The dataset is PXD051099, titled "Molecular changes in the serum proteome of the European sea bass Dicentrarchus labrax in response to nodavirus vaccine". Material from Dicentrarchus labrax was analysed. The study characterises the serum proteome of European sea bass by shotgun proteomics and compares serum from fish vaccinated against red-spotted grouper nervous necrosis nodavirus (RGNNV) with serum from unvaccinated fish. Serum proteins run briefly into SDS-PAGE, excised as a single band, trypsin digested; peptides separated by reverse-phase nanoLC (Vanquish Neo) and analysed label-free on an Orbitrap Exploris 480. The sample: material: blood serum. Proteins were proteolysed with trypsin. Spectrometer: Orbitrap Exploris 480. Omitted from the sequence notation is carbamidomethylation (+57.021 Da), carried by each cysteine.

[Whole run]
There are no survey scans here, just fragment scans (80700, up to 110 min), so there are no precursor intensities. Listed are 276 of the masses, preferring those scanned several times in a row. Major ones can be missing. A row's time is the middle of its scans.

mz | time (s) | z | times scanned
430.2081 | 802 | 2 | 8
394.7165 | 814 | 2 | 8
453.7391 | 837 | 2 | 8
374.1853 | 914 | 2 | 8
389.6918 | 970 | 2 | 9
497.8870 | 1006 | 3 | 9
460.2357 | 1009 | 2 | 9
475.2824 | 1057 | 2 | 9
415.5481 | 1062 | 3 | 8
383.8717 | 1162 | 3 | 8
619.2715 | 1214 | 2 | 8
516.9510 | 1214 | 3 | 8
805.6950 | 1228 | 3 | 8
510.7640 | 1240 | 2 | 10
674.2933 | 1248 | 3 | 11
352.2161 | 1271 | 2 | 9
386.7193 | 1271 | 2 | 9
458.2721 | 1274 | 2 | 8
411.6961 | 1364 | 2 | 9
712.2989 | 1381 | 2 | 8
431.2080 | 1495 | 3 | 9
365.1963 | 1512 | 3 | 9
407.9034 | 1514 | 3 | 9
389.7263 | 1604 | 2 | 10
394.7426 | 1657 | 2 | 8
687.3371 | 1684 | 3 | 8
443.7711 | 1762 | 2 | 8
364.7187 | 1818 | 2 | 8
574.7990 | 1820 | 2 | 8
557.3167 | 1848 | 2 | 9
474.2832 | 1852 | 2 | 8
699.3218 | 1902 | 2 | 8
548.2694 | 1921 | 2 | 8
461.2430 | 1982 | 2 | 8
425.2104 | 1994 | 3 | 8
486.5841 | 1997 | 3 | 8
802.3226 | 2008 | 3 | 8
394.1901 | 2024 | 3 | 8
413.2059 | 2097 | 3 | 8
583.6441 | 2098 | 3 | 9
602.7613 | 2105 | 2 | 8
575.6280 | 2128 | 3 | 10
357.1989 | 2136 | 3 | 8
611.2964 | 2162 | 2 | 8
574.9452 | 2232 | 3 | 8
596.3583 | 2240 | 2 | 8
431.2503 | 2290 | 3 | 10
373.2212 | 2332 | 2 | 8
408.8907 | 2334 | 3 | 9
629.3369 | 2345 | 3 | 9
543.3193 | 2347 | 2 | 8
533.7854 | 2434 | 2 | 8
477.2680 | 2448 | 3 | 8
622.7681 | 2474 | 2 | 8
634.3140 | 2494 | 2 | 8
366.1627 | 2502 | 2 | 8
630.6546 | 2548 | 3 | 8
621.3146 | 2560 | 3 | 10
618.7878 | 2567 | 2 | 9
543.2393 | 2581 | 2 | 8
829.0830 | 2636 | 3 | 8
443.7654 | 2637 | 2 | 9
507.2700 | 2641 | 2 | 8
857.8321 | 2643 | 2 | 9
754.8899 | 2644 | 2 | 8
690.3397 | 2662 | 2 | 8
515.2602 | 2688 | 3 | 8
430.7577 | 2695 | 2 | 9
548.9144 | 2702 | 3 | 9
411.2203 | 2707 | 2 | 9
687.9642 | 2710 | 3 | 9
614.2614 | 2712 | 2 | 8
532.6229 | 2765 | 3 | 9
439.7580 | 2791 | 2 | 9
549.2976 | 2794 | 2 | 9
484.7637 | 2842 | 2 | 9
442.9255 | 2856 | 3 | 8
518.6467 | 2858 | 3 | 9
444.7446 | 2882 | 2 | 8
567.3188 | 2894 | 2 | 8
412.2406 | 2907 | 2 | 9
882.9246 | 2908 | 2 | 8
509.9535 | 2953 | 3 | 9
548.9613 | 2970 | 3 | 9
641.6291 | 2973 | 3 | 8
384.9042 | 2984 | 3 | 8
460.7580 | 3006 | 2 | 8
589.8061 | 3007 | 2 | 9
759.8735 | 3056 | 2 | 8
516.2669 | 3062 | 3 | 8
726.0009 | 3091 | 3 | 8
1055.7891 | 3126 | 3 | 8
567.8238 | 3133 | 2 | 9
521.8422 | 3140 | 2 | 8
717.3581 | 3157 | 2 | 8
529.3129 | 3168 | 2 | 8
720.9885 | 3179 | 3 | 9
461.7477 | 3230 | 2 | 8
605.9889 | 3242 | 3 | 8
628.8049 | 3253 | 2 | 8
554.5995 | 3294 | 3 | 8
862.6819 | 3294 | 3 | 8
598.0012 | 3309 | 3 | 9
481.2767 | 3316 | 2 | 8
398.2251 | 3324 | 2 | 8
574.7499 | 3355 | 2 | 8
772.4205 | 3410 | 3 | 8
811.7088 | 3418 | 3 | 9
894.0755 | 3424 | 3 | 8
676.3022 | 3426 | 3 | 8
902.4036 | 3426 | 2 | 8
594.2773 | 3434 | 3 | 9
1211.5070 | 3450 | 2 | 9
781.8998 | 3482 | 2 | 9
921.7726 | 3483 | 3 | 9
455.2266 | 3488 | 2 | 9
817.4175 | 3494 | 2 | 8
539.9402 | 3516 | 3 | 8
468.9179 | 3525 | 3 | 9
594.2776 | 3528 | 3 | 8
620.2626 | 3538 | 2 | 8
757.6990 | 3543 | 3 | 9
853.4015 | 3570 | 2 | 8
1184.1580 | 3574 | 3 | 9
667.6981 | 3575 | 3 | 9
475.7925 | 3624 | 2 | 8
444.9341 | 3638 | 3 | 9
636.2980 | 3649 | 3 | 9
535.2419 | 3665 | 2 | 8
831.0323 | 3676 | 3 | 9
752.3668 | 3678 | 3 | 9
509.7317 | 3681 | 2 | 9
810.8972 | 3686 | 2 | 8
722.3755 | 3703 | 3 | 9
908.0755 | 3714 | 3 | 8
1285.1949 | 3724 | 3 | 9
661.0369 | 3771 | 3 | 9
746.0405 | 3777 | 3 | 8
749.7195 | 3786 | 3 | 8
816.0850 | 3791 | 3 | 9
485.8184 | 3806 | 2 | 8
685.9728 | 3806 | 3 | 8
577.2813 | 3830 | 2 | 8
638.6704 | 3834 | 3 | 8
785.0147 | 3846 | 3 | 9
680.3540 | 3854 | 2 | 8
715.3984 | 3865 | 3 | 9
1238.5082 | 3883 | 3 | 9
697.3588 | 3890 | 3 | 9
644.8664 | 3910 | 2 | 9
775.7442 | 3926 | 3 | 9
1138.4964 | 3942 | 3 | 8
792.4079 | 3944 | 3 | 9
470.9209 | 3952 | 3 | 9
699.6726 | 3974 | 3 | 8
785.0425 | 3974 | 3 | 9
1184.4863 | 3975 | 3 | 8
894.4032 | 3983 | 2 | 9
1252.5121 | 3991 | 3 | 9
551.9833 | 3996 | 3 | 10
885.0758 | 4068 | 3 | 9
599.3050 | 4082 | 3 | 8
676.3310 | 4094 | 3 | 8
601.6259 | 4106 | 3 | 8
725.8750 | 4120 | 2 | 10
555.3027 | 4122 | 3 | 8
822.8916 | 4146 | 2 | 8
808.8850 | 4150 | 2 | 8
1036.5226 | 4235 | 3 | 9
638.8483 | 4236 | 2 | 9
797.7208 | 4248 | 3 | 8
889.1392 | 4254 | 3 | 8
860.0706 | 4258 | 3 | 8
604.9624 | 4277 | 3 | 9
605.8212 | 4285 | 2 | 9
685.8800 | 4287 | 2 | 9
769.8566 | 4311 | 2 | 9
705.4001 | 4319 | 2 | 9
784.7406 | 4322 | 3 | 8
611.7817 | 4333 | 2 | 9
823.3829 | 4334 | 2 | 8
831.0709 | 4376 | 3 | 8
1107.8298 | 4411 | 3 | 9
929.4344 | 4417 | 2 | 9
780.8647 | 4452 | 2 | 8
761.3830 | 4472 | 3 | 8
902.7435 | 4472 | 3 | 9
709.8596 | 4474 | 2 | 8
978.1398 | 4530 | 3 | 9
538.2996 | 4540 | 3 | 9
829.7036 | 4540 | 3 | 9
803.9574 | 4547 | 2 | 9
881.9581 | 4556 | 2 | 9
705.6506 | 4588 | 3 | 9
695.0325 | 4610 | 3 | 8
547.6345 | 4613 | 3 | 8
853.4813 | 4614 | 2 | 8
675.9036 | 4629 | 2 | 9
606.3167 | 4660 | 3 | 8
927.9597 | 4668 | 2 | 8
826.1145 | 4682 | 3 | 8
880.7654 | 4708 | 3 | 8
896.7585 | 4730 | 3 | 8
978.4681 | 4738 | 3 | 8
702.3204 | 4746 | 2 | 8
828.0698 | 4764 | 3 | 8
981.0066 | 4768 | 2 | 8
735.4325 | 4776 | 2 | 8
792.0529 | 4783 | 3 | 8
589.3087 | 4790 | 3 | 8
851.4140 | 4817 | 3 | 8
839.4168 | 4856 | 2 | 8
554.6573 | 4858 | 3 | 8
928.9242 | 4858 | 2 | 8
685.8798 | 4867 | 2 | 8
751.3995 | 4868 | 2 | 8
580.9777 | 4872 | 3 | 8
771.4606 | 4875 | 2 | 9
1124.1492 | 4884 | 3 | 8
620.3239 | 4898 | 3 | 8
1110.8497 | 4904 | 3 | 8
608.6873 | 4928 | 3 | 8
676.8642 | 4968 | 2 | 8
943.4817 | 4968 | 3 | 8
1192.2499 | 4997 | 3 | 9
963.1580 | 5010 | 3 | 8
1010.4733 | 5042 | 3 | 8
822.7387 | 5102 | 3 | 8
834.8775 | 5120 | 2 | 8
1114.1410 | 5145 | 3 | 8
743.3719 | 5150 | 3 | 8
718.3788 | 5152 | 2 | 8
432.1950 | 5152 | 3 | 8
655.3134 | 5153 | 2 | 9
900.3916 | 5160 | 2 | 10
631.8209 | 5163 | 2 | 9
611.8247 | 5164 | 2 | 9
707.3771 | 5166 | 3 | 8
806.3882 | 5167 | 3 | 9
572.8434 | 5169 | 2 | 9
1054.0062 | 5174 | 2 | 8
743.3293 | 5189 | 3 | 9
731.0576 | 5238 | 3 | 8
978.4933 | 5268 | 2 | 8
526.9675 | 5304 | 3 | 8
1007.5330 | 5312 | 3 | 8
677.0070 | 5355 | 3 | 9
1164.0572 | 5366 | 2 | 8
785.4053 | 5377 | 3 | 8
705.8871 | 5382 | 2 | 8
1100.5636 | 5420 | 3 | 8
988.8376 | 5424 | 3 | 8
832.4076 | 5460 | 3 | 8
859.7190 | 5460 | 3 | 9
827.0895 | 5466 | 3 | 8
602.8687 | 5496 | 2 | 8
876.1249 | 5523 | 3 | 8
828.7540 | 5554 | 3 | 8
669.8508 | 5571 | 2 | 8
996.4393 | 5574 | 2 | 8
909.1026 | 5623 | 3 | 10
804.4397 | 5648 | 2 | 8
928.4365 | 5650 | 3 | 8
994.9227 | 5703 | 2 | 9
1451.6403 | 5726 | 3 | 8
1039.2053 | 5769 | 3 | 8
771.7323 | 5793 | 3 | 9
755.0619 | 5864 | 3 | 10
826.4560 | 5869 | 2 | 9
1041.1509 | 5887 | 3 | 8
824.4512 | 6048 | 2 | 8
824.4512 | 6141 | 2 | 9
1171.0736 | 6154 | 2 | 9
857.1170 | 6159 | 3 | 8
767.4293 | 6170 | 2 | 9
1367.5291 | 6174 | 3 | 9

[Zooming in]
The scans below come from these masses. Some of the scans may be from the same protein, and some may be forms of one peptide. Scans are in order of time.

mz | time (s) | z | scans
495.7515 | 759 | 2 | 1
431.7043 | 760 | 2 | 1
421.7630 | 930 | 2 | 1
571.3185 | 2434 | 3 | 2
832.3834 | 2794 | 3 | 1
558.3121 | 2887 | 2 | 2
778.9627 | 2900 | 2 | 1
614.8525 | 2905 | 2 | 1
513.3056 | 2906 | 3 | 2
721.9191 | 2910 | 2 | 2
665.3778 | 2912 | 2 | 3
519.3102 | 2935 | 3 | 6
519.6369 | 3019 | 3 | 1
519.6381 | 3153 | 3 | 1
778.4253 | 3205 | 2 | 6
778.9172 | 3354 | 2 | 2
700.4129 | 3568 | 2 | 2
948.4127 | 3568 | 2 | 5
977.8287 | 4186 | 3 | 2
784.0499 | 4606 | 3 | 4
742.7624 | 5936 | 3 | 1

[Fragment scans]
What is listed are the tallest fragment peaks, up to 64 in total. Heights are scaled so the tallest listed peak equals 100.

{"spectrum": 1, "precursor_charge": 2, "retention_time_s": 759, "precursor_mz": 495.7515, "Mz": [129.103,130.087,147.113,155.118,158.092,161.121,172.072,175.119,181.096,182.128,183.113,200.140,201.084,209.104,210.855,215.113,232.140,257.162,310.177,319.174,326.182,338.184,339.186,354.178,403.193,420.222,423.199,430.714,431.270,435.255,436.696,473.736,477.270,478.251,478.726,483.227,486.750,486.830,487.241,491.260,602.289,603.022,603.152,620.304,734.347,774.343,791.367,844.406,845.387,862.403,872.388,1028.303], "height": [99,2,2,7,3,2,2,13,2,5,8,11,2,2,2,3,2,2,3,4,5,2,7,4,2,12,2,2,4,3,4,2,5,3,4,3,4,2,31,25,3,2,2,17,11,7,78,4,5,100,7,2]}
Candidate: KAGNEATSGR (prob. 99%)
Source protein: B30.2/SPRY domain-containing protein (si:ch211-14a17.10, A0A8P4GA14)
Annotated peaks: 158.092 is y1-NH3; 172.072 is int(GN); 175.119 is y1; 182.128 is b2-H2O; 183.113 is b2-NH3; 200.140 is b2; 215.113 is y2-NH3; 232.140 is y2; 257.162 is b3; 319.174 is y3; 354.178 is b4-NH3; 403.193 is y4-NH3; 420.222 is y4; 483.227 is b5-NH3; 486.750 is precursor-H2O++; 487.241 is precursor-NH3++; 491.260 is y5; 602.289 is y6-H2O; 620.304 is y6; 734.347 is y7; 774.343 is y8-NH3; 791.367 is y8; 845.387 is y9-NH3; 862.403 is y9

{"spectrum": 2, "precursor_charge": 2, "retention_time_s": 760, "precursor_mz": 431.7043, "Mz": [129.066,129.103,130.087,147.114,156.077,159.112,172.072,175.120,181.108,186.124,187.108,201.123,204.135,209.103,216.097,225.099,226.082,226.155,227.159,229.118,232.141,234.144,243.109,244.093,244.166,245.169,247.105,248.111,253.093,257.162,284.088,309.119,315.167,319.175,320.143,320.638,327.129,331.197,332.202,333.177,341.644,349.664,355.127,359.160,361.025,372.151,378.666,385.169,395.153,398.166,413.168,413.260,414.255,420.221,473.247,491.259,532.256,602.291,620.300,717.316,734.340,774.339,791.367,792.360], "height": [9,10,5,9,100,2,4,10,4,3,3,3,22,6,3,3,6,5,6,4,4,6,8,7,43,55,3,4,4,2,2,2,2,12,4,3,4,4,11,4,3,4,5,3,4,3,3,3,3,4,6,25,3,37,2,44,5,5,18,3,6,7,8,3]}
Compared with scan 1, this peptide measures about 128.09 Da lighter. Shared peaks include that scan's y1, y2, y3, y4, y5, y6, y7 and y8. Moved by the same mass: that scan's b3 to 129.066 (b2 here).
Candidate: AGNEATSGR (prob. 99%)
Source protein: B30.2/SPRY domain-containing protein (si:ch211-14a17.10, A0A8P4GA14)
Annotated peaks: 129.066 is b2; 175.120 is y1; 225.099 is b3-H2O; 226.082 is b3-NH3; 232.141 is y2; 243.109 is b3; 319.175 is y3; 355.127 is b4-NH3; 359.160 is y7-NH3++; 372.151 is b4; 420.221 is y4; 473.247 is y5-H2O; 491.259 is y5; 602.291 is y6-H2O; 620.300 is y6; 717.316 is y7-NH3; 734.340 is y7; 774.339 is y8-NH3; 791.367 is y8

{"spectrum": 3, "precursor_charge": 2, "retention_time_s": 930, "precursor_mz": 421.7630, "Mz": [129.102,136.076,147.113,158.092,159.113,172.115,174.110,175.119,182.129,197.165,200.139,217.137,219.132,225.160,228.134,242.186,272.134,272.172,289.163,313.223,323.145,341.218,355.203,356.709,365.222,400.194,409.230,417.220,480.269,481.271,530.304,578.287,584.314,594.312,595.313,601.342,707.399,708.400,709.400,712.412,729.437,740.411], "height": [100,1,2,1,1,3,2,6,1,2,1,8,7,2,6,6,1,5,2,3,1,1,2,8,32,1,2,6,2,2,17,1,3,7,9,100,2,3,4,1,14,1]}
Candidate: IKALQNR (prob. 99%)
Source protein: B30.2/SPRY domain-containing protein (si:ch211-14a17.10, A0A8P4GA14)
Annotated peaks: 158.092 is y1-NH3; 175.119 is y1; 200.139 is int(KA); 225.160 is b2-NH3; 242.186 is b2; 272.134 is y2-NH3; 289.163 is y2; 313.223 is b3; 356.709 is y6-NH3++; 365.222 is y6++; 400.194 is y3-NH3; 417.220 is y3; 530.304 is y4; 584.314 is y5-NH3; 601.342 is y5; 712.412 is y6-NH3; 729.437 is y6

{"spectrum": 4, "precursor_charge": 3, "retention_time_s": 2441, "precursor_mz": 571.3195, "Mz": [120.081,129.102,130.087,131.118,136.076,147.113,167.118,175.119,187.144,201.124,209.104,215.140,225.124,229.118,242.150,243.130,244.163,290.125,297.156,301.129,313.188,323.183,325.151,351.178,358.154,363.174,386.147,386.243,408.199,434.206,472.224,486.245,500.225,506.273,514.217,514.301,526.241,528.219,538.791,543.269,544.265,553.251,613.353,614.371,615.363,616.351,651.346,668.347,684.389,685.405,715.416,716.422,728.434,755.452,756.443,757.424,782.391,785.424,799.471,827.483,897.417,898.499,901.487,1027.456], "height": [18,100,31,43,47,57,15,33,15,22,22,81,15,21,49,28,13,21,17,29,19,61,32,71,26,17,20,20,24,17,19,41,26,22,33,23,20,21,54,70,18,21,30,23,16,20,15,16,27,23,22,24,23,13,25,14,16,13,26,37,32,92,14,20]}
Candidate: RQLSQATQATLPELR (prob. 90%)
Source protein: B30.2/SPRY domain-containing protein (si:ch211-14a17.10, A0A8P4GA14)
Annotated peaks: 175.119 is y1; 506.273 is y9-NH3++; 514.301 is y4; 613.353 is b5; 684.389 is b6; 728.434 is y6; 785.424 is b7; 799.471 is y7

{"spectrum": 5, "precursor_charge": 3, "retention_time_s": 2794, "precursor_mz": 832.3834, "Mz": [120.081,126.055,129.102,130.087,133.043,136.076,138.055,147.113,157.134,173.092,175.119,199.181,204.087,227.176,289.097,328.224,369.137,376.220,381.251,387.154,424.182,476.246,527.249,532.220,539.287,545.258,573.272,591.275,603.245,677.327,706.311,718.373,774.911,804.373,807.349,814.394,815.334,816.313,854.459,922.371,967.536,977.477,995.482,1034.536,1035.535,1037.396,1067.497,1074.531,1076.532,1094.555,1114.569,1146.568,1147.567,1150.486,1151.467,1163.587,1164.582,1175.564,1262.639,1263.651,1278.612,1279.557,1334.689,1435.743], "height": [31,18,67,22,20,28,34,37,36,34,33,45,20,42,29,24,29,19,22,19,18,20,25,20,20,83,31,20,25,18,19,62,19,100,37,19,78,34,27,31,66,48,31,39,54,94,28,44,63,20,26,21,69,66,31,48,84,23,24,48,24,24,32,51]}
Candidate: ALQNRVDGLM(ox)TEIDDTDDNNTK picked at isotope +1 (prob. 99%)
Source protein: B30.2/SPRY domain-containing protein (si:ch211-14a17.10, A0A8P4GA14)
Annotated peaks: 129.102 is y1-H2O; 130.087 is y1-NH3; 147.113 is y1; 157.134 is a2; 173.092 is y3-NH3++; 476.246 is y4; 591.275 is y5; 807.349 is y7; 854.459 is b8; 922.371 is y8; 967.536 is b9; 1037.396 is y9; 1114.569 is b10; 1150.486 is y10

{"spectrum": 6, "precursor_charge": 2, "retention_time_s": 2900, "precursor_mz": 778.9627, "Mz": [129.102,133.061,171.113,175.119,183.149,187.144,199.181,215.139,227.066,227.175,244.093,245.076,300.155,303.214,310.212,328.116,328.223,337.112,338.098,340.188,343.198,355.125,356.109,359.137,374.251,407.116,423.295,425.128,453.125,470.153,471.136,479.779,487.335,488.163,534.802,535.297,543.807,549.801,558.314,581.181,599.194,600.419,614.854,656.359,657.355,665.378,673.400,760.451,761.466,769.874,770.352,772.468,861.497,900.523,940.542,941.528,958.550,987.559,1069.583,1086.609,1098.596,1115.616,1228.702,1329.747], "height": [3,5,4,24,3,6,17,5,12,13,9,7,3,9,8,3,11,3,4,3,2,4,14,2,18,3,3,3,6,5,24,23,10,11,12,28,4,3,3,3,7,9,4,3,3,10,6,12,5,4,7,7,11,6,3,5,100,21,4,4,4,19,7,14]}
Candidate: IITLQSQVEQLKR picked at isotope +1 (prob. 99%)
Source protein: B30.2/SPRY domain-containing protein (si:ch211-14a17.10, A0A8P4GA14)
Annotated peaks: 175.119 is y1; 199.181 is a2; 227.175 is b2; 303.214 is y2; 310.212 is b3-H2O; 328.223 is b3; 343.198 is int(TLQ); 423.295 is b4-H2O; 549.801 is y9-NH3++; 558.314 is y9++; 614.854 is y10++; 665.378 is y11++; 673.400 is y5; 772.468 is y6; 900.523 is y7; 987.559 is y8; 1098.596 is y9-NH3; 1115.616 is y9; 1228.702 is y10; 1329.747 is y11

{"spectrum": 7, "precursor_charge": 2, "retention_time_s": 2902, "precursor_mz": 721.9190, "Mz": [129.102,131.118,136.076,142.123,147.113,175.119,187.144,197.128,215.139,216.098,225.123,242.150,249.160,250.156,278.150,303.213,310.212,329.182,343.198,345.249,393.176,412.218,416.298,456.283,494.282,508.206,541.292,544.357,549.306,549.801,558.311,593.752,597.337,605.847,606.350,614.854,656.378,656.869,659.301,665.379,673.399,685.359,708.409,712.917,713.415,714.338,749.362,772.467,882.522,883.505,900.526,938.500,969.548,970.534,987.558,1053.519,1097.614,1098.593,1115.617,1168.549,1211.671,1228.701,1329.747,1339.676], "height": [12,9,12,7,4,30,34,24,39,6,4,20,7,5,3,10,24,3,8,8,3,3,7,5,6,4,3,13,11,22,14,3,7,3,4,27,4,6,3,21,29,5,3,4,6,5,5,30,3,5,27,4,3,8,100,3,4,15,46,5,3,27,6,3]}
Candidate: ITLQSQVEQLKR (prob. 99%)
Source protein: B30.2/SPRY domain-containing protein (si:ch211-14a17.10, A0A8P4GA14)
Annotated peaks: 175.119 is y1; 187.144 is a2; 197.128 is b2-H2O; 215.139 is b2; 216.098 is int(QS); 242.150 is int(LQ); 303.213 is y2; 310.212 is b3-H2O; 329.182 is int(LQS); 343.198 is int(TLQ); 416.298 is y3; 456.283 is b4; 494.282 is y8++; 544.357 is y4; 549.306 is y9-H2O++; 549.801 is y9-NH3++; 558.311 is y9++; 605.847 is y10-H2O++; 606.350 is y10-H2O++ 13C; 614.854 is y10++; 656.378 is y5-NH3; 656.869 is y11-NH3++; 665.379 is y11++; 673.399 is y5; 712.917 is precursor-H2O++; 713.415 is precursor-H2O++ 13C; 772.467 is y6; 882.522 is y7-H2O; 883.505 is y7-NH3; 900.526 is y7; 969.548 is y8-H2O; 970.534 is y8-NH3; 987.558 is y8; 1097.614 is y9-H2O; 1098.593 is y9-NH3; 1115.617 is y9; 1211.671 is y10-NH3; 1228.701 is y10; 1329.747 is y11

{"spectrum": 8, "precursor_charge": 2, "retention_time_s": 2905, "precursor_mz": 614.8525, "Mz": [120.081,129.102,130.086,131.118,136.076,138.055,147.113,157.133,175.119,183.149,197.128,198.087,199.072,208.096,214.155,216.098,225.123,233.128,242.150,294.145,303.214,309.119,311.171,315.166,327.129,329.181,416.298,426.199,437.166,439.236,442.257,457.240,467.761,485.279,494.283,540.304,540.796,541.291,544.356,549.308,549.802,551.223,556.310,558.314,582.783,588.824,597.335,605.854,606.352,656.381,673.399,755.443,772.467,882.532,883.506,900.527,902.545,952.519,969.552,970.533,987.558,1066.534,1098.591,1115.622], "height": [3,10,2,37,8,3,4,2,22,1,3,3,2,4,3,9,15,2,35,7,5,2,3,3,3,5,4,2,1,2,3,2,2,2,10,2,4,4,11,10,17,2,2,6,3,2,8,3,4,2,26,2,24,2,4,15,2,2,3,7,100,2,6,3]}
Against scan 7, the neutral mass is about 214.13 Da lighter. Recurring here: scan 7's y4, y5, y6, y7, y8, y8++, y9 and y9++. Moved by the same mass: scan 7's b4 to 242.150 (b2 here).
Candidate: LQSQVEQLKR (prob. 99%)
Source protein: B30.2/SPRY domain-containing protein (si:ch211-14a17.10, A0A8P4GA14)
Annotated peaks: 175.119 is y1; 198.087 is int(QS-H2O); 214.155 is a2; 216.098 is int(QS); 225.123 is b2-NH3; 242.150 is b2; 303.214 is y2; 311.171 is b3-H2O; 315.166 is int(SQV); 329.181 is b3; 416.298 is y3; 442.257 is y7-NH3++; 457.240 is b4; 485.279 is y8-H2O++; 494.283 is y8++; 544.356 is y4; 549.308 is y9-H2O++; 549.802 is y9-NH3++; 556.310 is b5; 558.314 is y9++; 605.854 is precursor-H2O++; 606.352 is precursor-H2O++ 13C; 673.399 is y5; 755.443 is y6-NH3; 772.467 is y6; 883.506 is y7-NH3; 900.527 is y7; 969.552 is y8-H2O; 970.533 is y8-NH3; 987.558 is y8; 1098.591 is y9-NH3; 1115.622 is y9

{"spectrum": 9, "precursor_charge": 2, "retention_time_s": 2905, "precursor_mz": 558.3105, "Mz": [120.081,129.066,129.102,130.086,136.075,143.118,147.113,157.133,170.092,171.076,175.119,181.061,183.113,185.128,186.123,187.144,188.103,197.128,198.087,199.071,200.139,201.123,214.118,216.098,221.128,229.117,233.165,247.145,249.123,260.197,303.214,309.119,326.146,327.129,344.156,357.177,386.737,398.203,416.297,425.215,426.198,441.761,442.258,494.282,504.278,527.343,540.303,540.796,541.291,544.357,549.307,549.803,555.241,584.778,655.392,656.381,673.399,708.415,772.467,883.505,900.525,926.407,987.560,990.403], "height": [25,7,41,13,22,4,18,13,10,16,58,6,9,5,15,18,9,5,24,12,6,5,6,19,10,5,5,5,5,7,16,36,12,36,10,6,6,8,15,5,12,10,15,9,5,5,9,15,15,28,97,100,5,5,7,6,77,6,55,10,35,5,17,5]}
Relative to scan 8, the neutral mass is about 113.08 Da lighter. Recurring here: scan 8's y2, y3, y4, y5, y6, y7, y8 and y8++. Moved by the same mass: scan 8's b3 to 216.098 (b2 here), b4 to 344.156 (b3 here).
Candidate: QSQVEQLKR (prob. 99%)
Source protein: B30.2/SPRY domain-containing protein (si:ch211-14a17.10, A0A8P4GA14)
Annotated peaks: 175.119 is y1; 188.103 is a2; 198.087 is b2-H2O; 199.071 is b2-NH3; 201.123 is int(VE-CO); 216.098 is b2; 229.117 is int(VE); 303.214 is y2; 326.146 is b3-H2O; 327.129 is b3-NH3; 344.156 is b3; 357.177 is int(QVE); 386.737 is y6++; 416.297 is y3; 425.215 is b4-H2O; 426.198 is b4-NH3; 441.761 is y7-H2O++; 442.258 is y7-NH3++; 494.282 is y8++; 544.357 is y4; 549.307 is precursor-H2O++; 549.803 is precursor-NH3++; 555.241 is b5-NH3; 655.392 is y5-H2O; 673.399 is y5; 772.467 is y6; 883.505 is y7-NH3; 900.525 is y7; 987.560 is y8

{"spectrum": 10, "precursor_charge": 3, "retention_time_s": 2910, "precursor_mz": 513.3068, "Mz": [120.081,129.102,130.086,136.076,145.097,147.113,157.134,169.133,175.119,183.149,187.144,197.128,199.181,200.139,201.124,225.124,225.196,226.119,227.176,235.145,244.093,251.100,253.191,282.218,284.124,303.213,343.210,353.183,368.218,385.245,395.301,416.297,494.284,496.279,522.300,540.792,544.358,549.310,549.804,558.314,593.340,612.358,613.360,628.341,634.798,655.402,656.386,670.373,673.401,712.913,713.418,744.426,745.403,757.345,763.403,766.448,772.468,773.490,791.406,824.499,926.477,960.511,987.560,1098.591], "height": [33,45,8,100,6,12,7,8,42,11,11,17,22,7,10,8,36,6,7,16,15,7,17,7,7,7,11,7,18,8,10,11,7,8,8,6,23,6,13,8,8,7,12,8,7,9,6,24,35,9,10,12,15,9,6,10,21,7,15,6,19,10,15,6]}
Against scan 7, the neutral mass is about 95.08 Da heavier. Recurring here: that scan's y2, y3, y4, y5, y6, y8, y8++ and y9++. Shifted by that mass, divided by the ion's charge: that scan's y11++ to 712.913 (y12++ here).
Candidate: IIT(-h2o)LQSQVEQLKR (prob. 90%)
Source protein: B30.2/SPRY domain-containing protein (si:ch211-14a17.10, A0A8P4GA14)
Annotated peaks: 175.119 is y1; 199.181 is a2; 200.139 is y3-NH3++; 227.176 is b2; 282.218 is a3; 303.213 is y2; 416.297 is y3; 494.284 is y8++; 544.358 is y4; 549.310 is y9-H2O++; 549.804 is y9-NH3++; 558.314 is y9++; 673.401 is y5; 712.913 is y12++; 713.418 is y12++ 13C; 766.448 is b7; 772.468 is y6; 987.560 is y8; 1098.591 is y9-NH3

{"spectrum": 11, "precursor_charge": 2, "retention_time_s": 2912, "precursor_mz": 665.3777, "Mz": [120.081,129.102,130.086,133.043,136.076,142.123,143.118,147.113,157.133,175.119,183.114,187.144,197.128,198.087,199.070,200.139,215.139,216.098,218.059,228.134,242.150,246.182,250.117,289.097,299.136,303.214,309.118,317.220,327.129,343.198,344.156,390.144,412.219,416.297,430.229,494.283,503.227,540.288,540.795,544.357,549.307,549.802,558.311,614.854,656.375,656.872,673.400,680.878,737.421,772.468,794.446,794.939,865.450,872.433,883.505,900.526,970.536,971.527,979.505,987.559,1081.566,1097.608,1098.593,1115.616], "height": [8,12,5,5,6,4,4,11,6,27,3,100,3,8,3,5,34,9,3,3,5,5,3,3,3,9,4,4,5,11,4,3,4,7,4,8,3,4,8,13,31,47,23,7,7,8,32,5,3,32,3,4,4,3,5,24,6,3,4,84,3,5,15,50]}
Against scan 8, the neutral mass is about 101.05 Da heavier. Recurring here: scan 8's y4, y5, y6, y7, y8, y8++, y9 and y9++. Moved by the same mass: that scan's b2 to 343.198 (b3 here), b3 to 430.229 (b4 here).
Candidate: TLQSQVEQLKR (prob. 99%)
Source protein: B30.2/SPRY domain-containing protein (si:ch211-14a17.10, A0A8P4GA14)
Annotated peaks: 175.119 is y1; 187.144 is a2; 197.128 is b2-H2O; 198.087 is int(QS-H2O); 200.139 is int(QV-CO); 215.139 is b2; 216.098 is int(QS); 228.134 is int(QV); 242.150 is int(LQ); 303.214 is y2; 343.198 is b3; 344.156 is int(QSQ); 412.219 is b4-H2O; 416.297 is y3; 430.229 is b4; 494.283 is y8++; 544.357 is y4; 549.307 is y9-H2O++; 549.802 is y9-NH3++; 558.311 is y9++; 614.854 is y10++; 656.375 is precursor-H2O++; 656.872 is precursor-H2O++ 13C; 673.400 is y5; 772.468 is y6; 883.505 is y7-NH3; 900.526 is y7; 970.536 is y8-NH3; 987.559 is y8; 1097.608 is y9-H2O; 1098.593 is y9-NH3; 1115.616 is y9

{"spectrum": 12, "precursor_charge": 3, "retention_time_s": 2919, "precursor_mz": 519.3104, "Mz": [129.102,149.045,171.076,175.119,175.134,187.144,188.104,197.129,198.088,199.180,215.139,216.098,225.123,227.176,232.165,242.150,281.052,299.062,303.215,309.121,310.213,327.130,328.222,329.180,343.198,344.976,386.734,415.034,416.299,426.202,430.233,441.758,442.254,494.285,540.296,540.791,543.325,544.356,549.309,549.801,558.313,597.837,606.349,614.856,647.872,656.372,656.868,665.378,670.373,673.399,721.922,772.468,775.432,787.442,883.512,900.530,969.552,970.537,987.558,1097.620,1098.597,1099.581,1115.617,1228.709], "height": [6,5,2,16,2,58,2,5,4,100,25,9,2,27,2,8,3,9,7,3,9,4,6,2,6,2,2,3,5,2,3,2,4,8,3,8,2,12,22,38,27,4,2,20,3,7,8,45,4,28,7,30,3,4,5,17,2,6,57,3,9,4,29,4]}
Compared with scan 10, this peptide measures about 18.01 Da heavier. Recurring here: scan 10's y2, y3, y4, y5, y6, y8, y8++ and y9++. Shifted by that mass, divided by the ion's charge: that scan's y12++ to 721.922.
Candidate: IITLQSQVEQLKR (prob. 99%)
Source protein: B30.2/SPRY domain-containing protein (si:ch211-14a17.10, A0A8P4GA14)
Annotated peaks: 175.119 is y1; 187.144 is int(IT-CO); 188.104 is int(QS-CO); 197.129 is int(IT-H2O); 198.088 is int(QS-H2O); 199.180 is a2; 215.139 is int(IT); 216.098 is int(QS); 227.176 is b2; 242.150 is int(LQ); 303.215 is y2; 310.213 is b3-H2O; 328.222 is b3; 329.180 is int(LQS); 343.198 is int(TLQ); 386.734 is y6++; 416.299 is y3; 430.233 is int(TLQS); 441.758 is y7-H2O++; 442.254 is y7-NH3++; 494.285 is y8++; 544.356 is y4; 549.309 is y9-H2O++; 549.801 is y9-NH3++; 558.313 is y9++; 606.349 is y10-NH3++; 614.856 is y10++; 656.372 is y5-NH3; 656.868 is y11-NH3++; 665.378 is y11++; 673.399 is y5; 721.922 is y12++; 772.468 is y6; 883.512 is b8; 900.530 is y7; 969.552 is y8-H2O; 970.537 is y8-NH3; 987.558 is y8; 1097.620 is y9-H2O; 1098.597 is y9-NH3; 1115.617 is y9; 1228.709 is y10

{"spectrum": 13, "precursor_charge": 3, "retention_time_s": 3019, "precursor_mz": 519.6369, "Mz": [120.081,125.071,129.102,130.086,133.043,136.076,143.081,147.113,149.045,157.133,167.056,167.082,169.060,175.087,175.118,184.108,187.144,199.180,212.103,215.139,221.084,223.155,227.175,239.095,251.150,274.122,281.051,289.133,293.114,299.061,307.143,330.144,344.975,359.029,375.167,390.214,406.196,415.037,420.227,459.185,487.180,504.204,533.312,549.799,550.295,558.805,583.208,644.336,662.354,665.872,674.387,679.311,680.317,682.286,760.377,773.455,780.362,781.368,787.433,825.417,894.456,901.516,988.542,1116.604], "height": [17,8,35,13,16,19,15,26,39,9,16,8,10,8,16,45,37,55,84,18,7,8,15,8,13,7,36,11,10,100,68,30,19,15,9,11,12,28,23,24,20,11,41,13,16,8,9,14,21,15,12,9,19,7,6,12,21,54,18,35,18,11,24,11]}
Against scan 12, this peptide measures about 0.98 Da heavier. The peaks in common include scan 12's b2 and y1. Shifted by that mass: scan 12's y5 to 674.387, y6 to 773.455, y7 to 901.516, y8 to 988.542, y9 to 1116.604.
Candidate: IITLQSQVEQ(deam)LKR (prob. 80%)
Source protein: B30.2/SPRY domain-containing protein (si:ch211-14a17.10, A0A8P4GA14), if the peptide is right
Annotated peaks: 175.118 is y1; 199.180 is a2; 227.175 is b2; 549.799 is y9-H2O++; 550.295 is y9-NH3++; 558.805 is y9++; 665.872 is y11++; 674.387 is y5; 773.455 is y6; 901.516 is y7; 988.542 is y8; 1116.604 is y9

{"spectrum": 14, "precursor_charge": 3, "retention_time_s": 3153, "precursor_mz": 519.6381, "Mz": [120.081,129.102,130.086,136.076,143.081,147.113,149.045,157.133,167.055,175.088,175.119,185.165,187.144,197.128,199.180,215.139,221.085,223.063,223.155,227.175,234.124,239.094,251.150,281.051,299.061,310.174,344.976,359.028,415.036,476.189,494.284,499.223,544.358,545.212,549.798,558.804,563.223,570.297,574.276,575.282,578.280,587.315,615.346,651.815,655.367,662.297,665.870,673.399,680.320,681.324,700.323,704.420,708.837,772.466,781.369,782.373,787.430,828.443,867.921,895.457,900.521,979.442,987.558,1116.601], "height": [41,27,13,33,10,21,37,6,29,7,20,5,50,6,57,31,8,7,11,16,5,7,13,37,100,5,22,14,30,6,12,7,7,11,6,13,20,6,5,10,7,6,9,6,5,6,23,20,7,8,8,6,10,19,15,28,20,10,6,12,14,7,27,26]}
Relative to scan 12, this peptide measures about 0.98 Da heavier. The peaks in common include scan 12's b2, y1, y4, y5, y6, y7, y8 and y8++. Moved by the same mass, divided by the ion's charge: that scan's y9 to 1116.601, y9++ to 558.804, y10++ to 615.346, y11++ to 665.870.
Candidate: IITLQ(deam)SQVEQLKR (prob. 99%)
Source protein: B30.2/SPRY domain-containing protein (si:ch211-14a17.10, A0A8P4GA14)
Annotated peaks: 175.119 is y1; 199.180 is a2; 227.175 is b2; 494.284 is y8++; 544.358 is y4; 549.798 is y9-H2O++; 558.804 is y9++; 615.346 is y10++; 665.870 is y11++; 673.399 is y5; 772.466 is y6; 900.521 is y7; 987.558 is y8; 1116.601 is y9

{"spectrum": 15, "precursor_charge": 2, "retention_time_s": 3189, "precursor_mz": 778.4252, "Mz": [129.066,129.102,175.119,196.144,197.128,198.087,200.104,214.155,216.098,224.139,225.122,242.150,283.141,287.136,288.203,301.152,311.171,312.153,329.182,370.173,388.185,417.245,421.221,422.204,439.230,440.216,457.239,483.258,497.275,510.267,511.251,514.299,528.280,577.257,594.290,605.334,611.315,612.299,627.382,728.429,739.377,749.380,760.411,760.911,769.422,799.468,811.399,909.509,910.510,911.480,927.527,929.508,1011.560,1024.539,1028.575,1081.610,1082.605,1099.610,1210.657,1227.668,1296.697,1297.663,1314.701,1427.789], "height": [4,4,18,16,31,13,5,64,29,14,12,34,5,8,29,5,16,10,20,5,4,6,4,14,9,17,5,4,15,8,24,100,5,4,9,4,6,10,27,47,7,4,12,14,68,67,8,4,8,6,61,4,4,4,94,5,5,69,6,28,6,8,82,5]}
Against scan 4, the neutral mass is about 156.10 Da lighter. The peaks in common include that scan's y1, y4, y6 and y7. Moved by the same mass: that scan's b6 to 528.280 (b5 here).
Candidate: QLSQATQATLPELR (prob. 99%)
Source protein: B30.2/SPRY domain-containing protein (si:ch211-14a17.10, A0A8P4GA14)
Annotated peaks: 175.119 is y1; 198.087 is int(SQ-H2O); 200.104 is int(QA); 214.155 is a2; 216.098 is int(SQ); 224.139 is b2-H2O; 225.122 is b2-NH3; 242.150 is b2; 283.141 is int(QAT-H2O); 287.136 is int(SQA); 288.203 is y2; 301.152 is int(QAT); 311.171 is b3-H2O; 312.153 is b3-NH3; 329.182 is b3; 388.185 is int(SQAT); 417.245 is y3; 439.230 is b4-H2O; 440.216 is b4-NH3; 457.239 is b4; 497.275 is y4-NH3; 510.267 is b5-H2O; 511.251 is b5-NH3; 514.299 is y4; 528.280 is b5; 605.334 is y11-H2O++; 611.315 is b6-H2O; 612.299 is b6-NH3; 627.382 is y5; 728.429 is y6; 739.377 is b7-H2O; 769.422 is precursor-H2O++; 799.468 is y7; 811.399 is b8-NH3; 909.509 is y8-H2O; 927.527 is y8; 1024.539 is b10-H2O; 1028.575 is y9; 1099.610 is y10; 1227.668 is y11; 1296.697 is y12-H2O; 1297.663 is y12-NH3; 1314.701 is y12; 1427.789 is y13

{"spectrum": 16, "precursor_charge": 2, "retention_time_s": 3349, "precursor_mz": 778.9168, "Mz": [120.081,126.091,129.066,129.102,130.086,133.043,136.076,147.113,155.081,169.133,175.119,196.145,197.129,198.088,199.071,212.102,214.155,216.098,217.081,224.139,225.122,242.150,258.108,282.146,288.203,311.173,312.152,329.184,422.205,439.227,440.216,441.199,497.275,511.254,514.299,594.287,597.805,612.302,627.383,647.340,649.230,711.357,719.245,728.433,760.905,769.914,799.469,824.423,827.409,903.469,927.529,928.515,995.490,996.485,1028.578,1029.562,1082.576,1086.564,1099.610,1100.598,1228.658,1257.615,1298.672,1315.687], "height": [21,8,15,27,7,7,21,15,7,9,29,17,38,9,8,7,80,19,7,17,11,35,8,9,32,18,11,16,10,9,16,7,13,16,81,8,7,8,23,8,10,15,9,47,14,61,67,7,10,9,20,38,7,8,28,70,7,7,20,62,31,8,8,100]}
Against scan 15, the neutral mass is about 0.98 Da heavier. The peaks in common include scan 15's b2, b3, y1, y2, y4, y5, y6 and y7. Shifted by that mass: scan 15's y8 to 928.515, y9 to 1029.562, y10 to 1100.598, y11 to 1228.658, y12 to 1315.687.
Candidate: QLSQATQ(deam)ATLPELR (prob. 90%); else QLSQ(deam)ATQATLPELR (prob. 5%)
The site of the modification is ambiguous.
Source protein: B30.2/SPRY domain-containing protein (si:ch211-14a17.10, A0A8P4GA14)
Annotated peaks (first sequence): 175.119 is y1; 198.088 is int(SQ-H2O); 214.155 is a2; 216.098 is int(SQ); 224.139 is b2-H2O; 225.122 is b2-NH3; 242.150 is b2; 288.203 is y2; 311.173 is b3-H2O; 312.152 is b3-NH3; 329.184 is b3; 439.227 is b4-H2O; 440.216 is b4-NH3; 497.275 is y4-NH3; 511.254 is b5-NH3; 514.299 is y4; 612.302 is b6-NH3; 627.383 is y5; 728.433 is y6; 769.914 is precursor-H2O++; 799.469 is y7; 928.515 is y8; 1029.562 is y9; 1082.576 is y10-H2O; 1100.598 is y10; 1228.658 is y11; 1298.672 is y12-NH3; 1315.687 is y12

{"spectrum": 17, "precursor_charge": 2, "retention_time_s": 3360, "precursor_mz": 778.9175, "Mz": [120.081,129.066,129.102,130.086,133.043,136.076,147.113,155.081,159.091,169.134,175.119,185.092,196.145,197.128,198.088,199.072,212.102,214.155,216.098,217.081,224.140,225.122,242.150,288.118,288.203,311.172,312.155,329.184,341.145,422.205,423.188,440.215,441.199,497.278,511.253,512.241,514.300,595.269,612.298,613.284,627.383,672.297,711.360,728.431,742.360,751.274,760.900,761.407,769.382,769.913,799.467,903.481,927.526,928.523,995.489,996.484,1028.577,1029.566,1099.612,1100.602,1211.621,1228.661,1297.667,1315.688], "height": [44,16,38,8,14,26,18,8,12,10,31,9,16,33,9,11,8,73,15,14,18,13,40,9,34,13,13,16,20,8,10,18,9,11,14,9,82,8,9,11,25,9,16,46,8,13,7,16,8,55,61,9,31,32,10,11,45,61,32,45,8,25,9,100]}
Same precursor as scan 16 and at about the same time. A modification may sit on another residue here, which would move the fragments between the two sites. The peaks in common include that scan's y1, y2, y4, y5, y6, y7, y11 and y12.
Candidate: QLSQ(deam)ATQATLPELR (prob. 99%)
Source protein: B30.2/SPRY domain-containing protein (si:ch211-14a17.10, A0A8P4GA14)
Annotated peaks: 175.119 is y1; 199.072 is int(SQ(deam)-H2O); 214.155 is a2; 217.081 is int(SQ(deam)); 224.140 is b2-H2O; 225.122 is b2-NH3; 242.150 is b2; 288.118 is int(SQ(deam)A); 288.203 is y2; 311.172 is b3-H2O; 312.155 is b3-NH3; 329.184 is b3; 440.215 is b4-H2O; 441.199 is b4-NH3; 511.253 is b5-H2O; 512.241 is b5-NH3; 514.300 is y4; 612.298 is b6-H2O; 613.284 is b6-NH3; 627.383 is y5; 728.431 is y6; 769.913 is precursor-H2O++; 799.467 is y7; 927.526 is y8; 928.523 is y8 13C; 1028.577 is y9; 1099.612 is y10; 1211.621 is y11-NH3; 1228.661 is y11; 1297.667 is y12-H2O; 1315.688 is y12

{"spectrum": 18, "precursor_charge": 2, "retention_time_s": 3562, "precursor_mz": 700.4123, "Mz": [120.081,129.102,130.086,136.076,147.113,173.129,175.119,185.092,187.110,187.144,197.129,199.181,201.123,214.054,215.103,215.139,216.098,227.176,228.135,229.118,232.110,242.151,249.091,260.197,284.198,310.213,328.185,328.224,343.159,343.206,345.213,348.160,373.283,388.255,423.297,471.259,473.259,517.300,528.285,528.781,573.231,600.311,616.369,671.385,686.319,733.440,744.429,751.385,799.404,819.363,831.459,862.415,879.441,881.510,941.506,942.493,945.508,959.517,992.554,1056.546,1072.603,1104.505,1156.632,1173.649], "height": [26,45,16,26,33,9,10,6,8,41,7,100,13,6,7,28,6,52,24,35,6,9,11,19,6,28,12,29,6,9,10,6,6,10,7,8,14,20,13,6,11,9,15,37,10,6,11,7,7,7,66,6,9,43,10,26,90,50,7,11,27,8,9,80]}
Against scan 12, the neutral mass is about 156.10 Da lighter. Shared peaks include scan 12's b2 and b3. Moved by the same mass: scan 12's y2 to 147.113 (y1 here), y3 to 260.197 (y2 here), y4 to 388.255 (y3 here), y5 to 517.300 (y4 here), y6 to 616.369 (y5 here).
Candidate: IITLQSQVEQLK (prob. 99%)
Source protein: B30.2/SPRY domain-containing protein (si:ch211-14a17.10, A0A8P4GA14)
Annotated peaks: 129.102 is y1-H2O; 130.086 is y1-NH3; 147.113 is y1; 187.144 is int(IT-CO); 197.129 is int(IT-H2O); 199.181 is a2; 201.123 is int(VE-CO); 215.139 is int(IT); 216.098 is int(QS); 227.176 is b2; 228.135 is int(QV); 229.118 is int(VE); 242.151 is int(LQ); 260.197 is y2; 310.213 is b3-H2O; 328.224 is b3; 388.255 is y3; 423.297 is b4-H2O; 471.259 is y8-H2O++; 517.300 is y4; 616.369 is y5; 744.429 is y6; 831.459 is y7; 941.506 is y8-H2O; 942.493 is y8-NH3; 959.517 is y8; 1072.603 is y9; 1156.632 is y10-NH3; 1173.649 is y10

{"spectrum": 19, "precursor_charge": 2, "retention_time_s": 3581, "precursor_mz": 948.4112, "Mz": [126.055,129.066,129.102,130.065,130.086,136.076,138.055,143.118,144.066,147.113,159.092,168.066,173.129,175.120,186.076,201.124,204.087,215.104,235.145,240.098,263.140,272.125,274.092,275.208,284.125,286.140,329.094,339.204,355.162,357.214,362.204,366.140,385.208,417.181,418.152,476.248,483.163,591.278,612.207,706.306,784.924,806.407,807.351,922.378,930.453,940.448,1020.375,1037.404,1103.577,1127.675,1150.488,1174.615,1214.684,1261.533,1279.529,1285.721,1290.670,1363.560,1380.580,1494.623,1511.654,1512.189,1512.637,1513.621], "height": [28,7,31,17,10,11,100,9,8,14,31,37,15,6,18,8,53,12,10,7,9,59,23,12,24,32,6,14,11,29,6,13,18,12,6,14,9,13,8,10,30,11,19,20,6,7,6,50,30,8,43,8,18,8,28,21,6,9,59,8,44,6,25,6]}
Candidate: VDGLMTEIDDTDDNNTK (prob. 99%)
Source protein: B30.2/SPRY domain-containing protein (si:ch211-14a17.10, A0A8P4GA14)
Annotated peaks: 129.102 is y1-H2O; 130.086 is y1-NH3; 147.113 is y1; 215.104 is b2; 272.125 is b3; 286.140 is int(DGL); 357.214 is a4; 362.204 is y3; 385.208 is b4; 417.181 is int(DGLM); 476.248 is y4; 591.278 is y5; 706.306 is y6; 807.351 is y7; 922.378 is y8; 1020.375 is y9-NH3; 1037.404 is y9; 1150.488 is y10; 1279.529 is y11; 1363.560 is y12-NH3; 1380.580 is y12

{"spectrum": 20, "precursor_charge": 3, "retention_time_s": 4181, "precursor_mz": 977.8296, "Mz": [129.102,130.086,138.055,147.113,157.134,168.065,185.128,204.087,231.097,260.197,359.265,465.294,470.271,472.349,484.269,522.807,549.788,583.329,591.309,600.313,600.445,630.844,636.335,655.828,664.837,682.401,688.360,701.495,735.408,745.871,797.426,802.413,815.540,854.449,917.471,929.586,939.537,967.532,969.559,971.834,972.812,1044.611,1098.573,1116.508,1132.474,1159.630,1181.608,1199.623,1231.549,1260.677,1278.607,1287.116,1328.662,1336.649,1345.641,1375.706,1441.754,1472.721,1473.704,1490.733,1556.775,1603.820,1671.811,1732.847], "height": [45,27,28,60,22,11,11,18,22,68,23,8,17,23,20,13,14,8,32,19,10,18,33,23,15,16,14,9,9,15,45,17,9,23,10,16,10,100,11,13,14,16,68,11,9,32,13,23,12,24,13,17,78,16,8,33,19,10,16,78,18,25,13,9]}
Candidate: ALQNRVDGLMTEIDDTDDNNTKLVLK (prob. 99%)
Source protein: B30.2/SPRY domain-containing protein (si:ch211-14a17.10, A0A8P4GA14)
Annotated peaks: 129.102 is y1-H2O; 130.086 is y1-NH3; 147.113 is y1; 157.134 is a2; 185.128 is b2; 231.097 is int(TE); 260.197 is y2; 359.265 is y3; 465.294 is y8++; 472.349 is y4; 484.269 is b9++; 522.807 is y9++; 549.788 is b10++; 583.329 is b5; 591.309 is b11-H2O++; 600.313 is b11++; 600.445 is y5; 630.844 is y11++; 655.828 is b12-H2O++; 664.837 is b12++; 682.401 is b6; 688.360 is y12++; 701.495 is y6; 745.871 is y13++; 797.426 is b7; 802.413 is y14++; 815.540 is y7; 854.449 is b8; 929.586 is y8; 939.537 is a9; 967.532 is b9; 971.834 is precursor-H2O+++; 1044.611 is y9; 1098.573 is b10; 1159.630 is y10; 1181.608 is b11-H2O; 1199.623 is b11; 1260.677 is y11; 1278.607 is b23-NH3++; 1287.116 is b23++; 1328.662 is b12; 1336.649 is b24++; 1375.706 is y12; 1441.754 is b13; 1472.721 is y13-H2O; 1473.704 is y13-NH3; 1490.733 is y13; 1556.775 is b14; 1603.820 is y14; 1671.811 is b15; 1732.847 is y15

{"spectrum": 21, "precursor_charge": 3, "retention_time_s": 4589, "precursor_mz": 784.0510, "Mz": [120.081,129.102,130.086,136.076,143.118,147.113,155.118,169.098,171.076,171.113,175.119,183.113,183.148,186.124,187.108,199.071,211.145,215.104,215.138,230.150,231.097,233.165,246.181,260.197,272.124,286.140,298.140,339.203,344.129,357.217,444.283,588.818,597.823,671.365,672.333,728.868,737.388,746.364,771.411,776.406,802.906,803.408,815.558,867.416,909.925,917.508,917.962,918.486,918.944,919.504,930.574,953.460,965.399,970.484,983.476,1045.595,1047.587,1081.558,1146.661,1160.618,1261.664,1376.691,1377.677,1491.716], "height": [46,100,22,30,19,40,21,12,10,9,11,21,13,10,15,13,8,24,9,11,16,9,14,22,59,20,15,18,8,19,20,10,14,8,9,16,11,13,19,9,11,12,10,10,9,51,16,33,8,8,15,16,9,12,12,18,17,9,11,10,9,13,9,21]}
Against scan 19, this peptide measures about 454.32 Da heavier. The peaks in common include scan 19's b2, b3 and y1. Moved by the same mass: scan 19's y4 to 930.574 (y8 here), y5 to 1045.595 (y9 here), y6 to 1160.618 (y10 here), y7 to 1261.664 (y11 here), y8 to 1376.691 (y12 here).
Candidate: VDGLMTEIDDTDDN(deam)NTKLVLK (prob. 55%); else VDGLMTEIDDTDDNN(deam)TKLVLK (prob. 40%)
The site of the modification is ambiguous.
Source protein: B30.2/SPRY domain-containing protein (si:ch211-14a17.10, A0A8P4GA14)
Annotated peaks (first sequence): 129.102 is y1-H2O; 130.086 is y1-NH3; 147.113 is y1; 187.108 is a2; 215.104 is b2; 260.197 is y2; 272.124 is b3; 286.140 is int(DGL); 746.364 is y13++; 802.906 is y14++; 803.408 is y14++ 13C; 867.416 is y15++; 917.962 is y16++; 930.574 is y8; 983.476 is y17++; 1045.595 is y9; 1160.618 is y10; 1261.664 is y11; 1376.691 is y12; 1491.716 is y13

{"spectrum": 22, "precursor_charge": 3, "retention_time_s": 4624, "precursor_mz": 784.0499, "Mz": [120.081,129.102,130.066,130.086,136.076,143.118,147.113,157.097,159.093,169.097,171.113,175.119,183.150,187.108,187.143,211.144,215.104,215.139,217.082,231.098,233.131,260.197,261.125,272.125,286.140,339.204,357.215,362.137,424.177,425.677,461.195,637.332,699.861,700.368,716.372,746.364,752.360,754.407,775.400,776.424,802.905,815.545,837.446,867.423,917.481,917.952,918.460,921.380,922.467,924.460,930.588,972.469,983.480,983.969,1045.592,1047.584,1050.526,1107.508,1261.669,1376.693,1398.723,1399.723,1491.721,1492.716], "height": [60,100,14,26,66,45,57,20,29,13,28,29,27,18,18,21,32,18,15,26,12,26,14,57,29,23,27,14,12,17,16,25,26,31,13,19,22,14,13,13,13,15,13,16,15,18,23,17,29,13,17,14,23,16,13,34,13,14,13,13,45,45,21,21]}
Compared with scan 19, this peptide measures about 454.32 Da heavier. The peaks in common include that scan's b2, b3 and y1. Shifted by that mass: scan 19's y5 to 1045.592 (y9 here), y7 to 1261.669 (y11 here), y8 to 1376.693 (y12 here), y9 to 1491.721 (y13 here).
Candidate: VDGLMTEIDDTDDN(deam)NTKLVLK (prob. 90%); else VDGLMTEIDDTDDNN(deam)TKLVLK (prob. 10%)
The site of the modification is ambiguous.
Source protein: B30.2/SPRY domain-containing protein (si:ch211-14a17.10, A0A8P4GA14)
Annotated peaks (first sequence): 129.102 is y1-H2O; 130.086 is y1-NH3; 147.113 is y1; 187.108 is a2; 215.104 is b2; 260.197 is y2; 272.125 is b3; 286.140 is int(DGL); 362.137 is int(MTE); 746.364 is y13++; 802.905 is y14++; 815.545 is y7; 867.423 is y15++; 917.952 is y16++; 918.460 is y16++ 13C; 983.480 is y17++; 1045.592 is y9; 1261.669 is y11; 1376.693 is y12; 1491.721 is y13; 1492.716 is y13 13C

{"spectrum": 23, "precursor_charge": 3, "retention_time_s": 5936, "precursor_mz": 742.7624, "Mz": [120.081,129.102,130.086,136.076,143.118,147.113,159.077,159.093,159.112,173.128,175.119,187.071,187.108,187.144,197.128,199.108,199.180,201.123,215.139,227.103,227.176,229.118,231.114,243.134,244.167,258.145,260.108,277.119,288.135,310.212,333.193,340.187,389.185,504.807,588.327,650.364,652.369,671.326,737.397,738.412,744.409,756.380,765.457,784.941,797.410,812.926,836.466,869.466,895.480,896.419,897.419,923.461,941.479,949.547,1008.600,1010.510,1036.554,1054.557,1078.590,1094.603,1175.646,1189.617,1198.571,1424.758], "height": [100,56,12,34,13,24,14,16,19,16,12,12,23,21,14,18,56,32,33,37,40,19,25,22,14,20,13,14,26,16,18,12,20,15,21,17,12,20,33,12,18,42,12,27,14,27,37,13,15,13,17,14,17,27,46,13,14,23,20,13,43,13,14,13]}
Candidate: IILTIIELQNEIW(ox)DLQKK (prob. 35%)
Source protein: B30.2/SPRY domain-containing protein (si:ch211-14a17.10, A0A8P4GA14), if the peptide is right
Annotated peaks: 129.102 is y1-H2O; 130.086 is y1-NH3; 147.113 is y1; 159.093 is imm W; 199.180 is a2; 227.176 is b2; 1189.617 is y9

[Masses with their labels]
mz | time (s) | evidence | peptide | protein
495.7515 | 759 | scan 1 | KAGNEATSGR | si:ch211-14a17.10
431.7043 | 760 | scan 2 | AGNEATSGR | si:ch211-14a17.10
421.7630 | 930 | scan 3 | IKALQNR | si:ch211-14a17.10
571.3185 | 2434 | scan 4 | RQLSQATQATLPELR | si:ch211-14a17.10
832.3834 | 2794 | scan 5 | ALQNRVDGLM(ox)TEIDDTDDNNTK picked at isotope +1 | si:ch211-14a17.10
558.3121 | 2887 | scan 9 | QSQVEQLKR | si:ch211-14a17.10
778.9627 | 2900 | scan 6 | IITLQSQVEQLKR picked at isotope +1 | si:ch211-14a17.10
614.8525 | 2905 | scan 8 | LQSQVEQLKR | si:ch211-14a17.10
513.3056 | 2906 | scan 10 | IIT(-h2o)LQSQVEQLKR | si:ch211-14a17.10
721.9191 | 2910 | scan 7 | ITLQSQVEQLKR | si:ch211-14a17.10
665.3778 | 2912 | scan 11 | TLQSQVEQLKR | si:ch211-14a17.10
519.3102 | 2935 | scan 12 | IITLQSQVEQLKR | si:ch211-14a17.10
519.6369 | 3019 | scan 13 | IITLQSQVEQ(deam)LKR (uncertain) | si:ch211-14a17.10, if the peptide is right
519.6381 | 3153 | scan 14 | IITLQ(deam)SQVEQLKR | si:ch211-14a17.10
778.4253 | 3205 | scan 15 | QLSQATQATLPELR | si:ch211-14a17.10
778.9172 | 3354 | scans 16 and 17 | QLSQ(deam)ATQATLPELR | si:ch211-14a17.10
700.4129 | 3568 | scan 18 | IITLQSQVEQLK | si:ch211-14a17.10
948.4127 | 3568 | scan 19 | VDGLMTEIDDTDDNNTK | si:ch211-14a17.10
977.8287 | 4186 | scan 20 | ALQNRVDGLMTEIDDTDDNNTKLVLK | si:ch211-14a17.10
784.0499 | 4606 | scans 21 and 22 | VDGLMTEIDDTDDN(deam)NTKLVLK (site uncertain) | si:ch211-14a17.10
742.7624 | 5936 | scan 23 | IILTIIELQNEIW(ox)DLQKK (only a guess) | si:ch211-14a17.10, if the peptide is right

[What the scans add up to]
- Scans 1, 2, 3, 4, 5, 6, 7, 8, 9, 10, 11, 12, 14, 15, 16, 17, 18, 19, 20, 21 and 22: 15 peptides of B30.2/SPRY domain-containing protein (si:ch211-14a17.10, A0A8P4GA14). These scans cover residues 550-614 of its 1580 residues. Scans 13 and 23 may belong here too.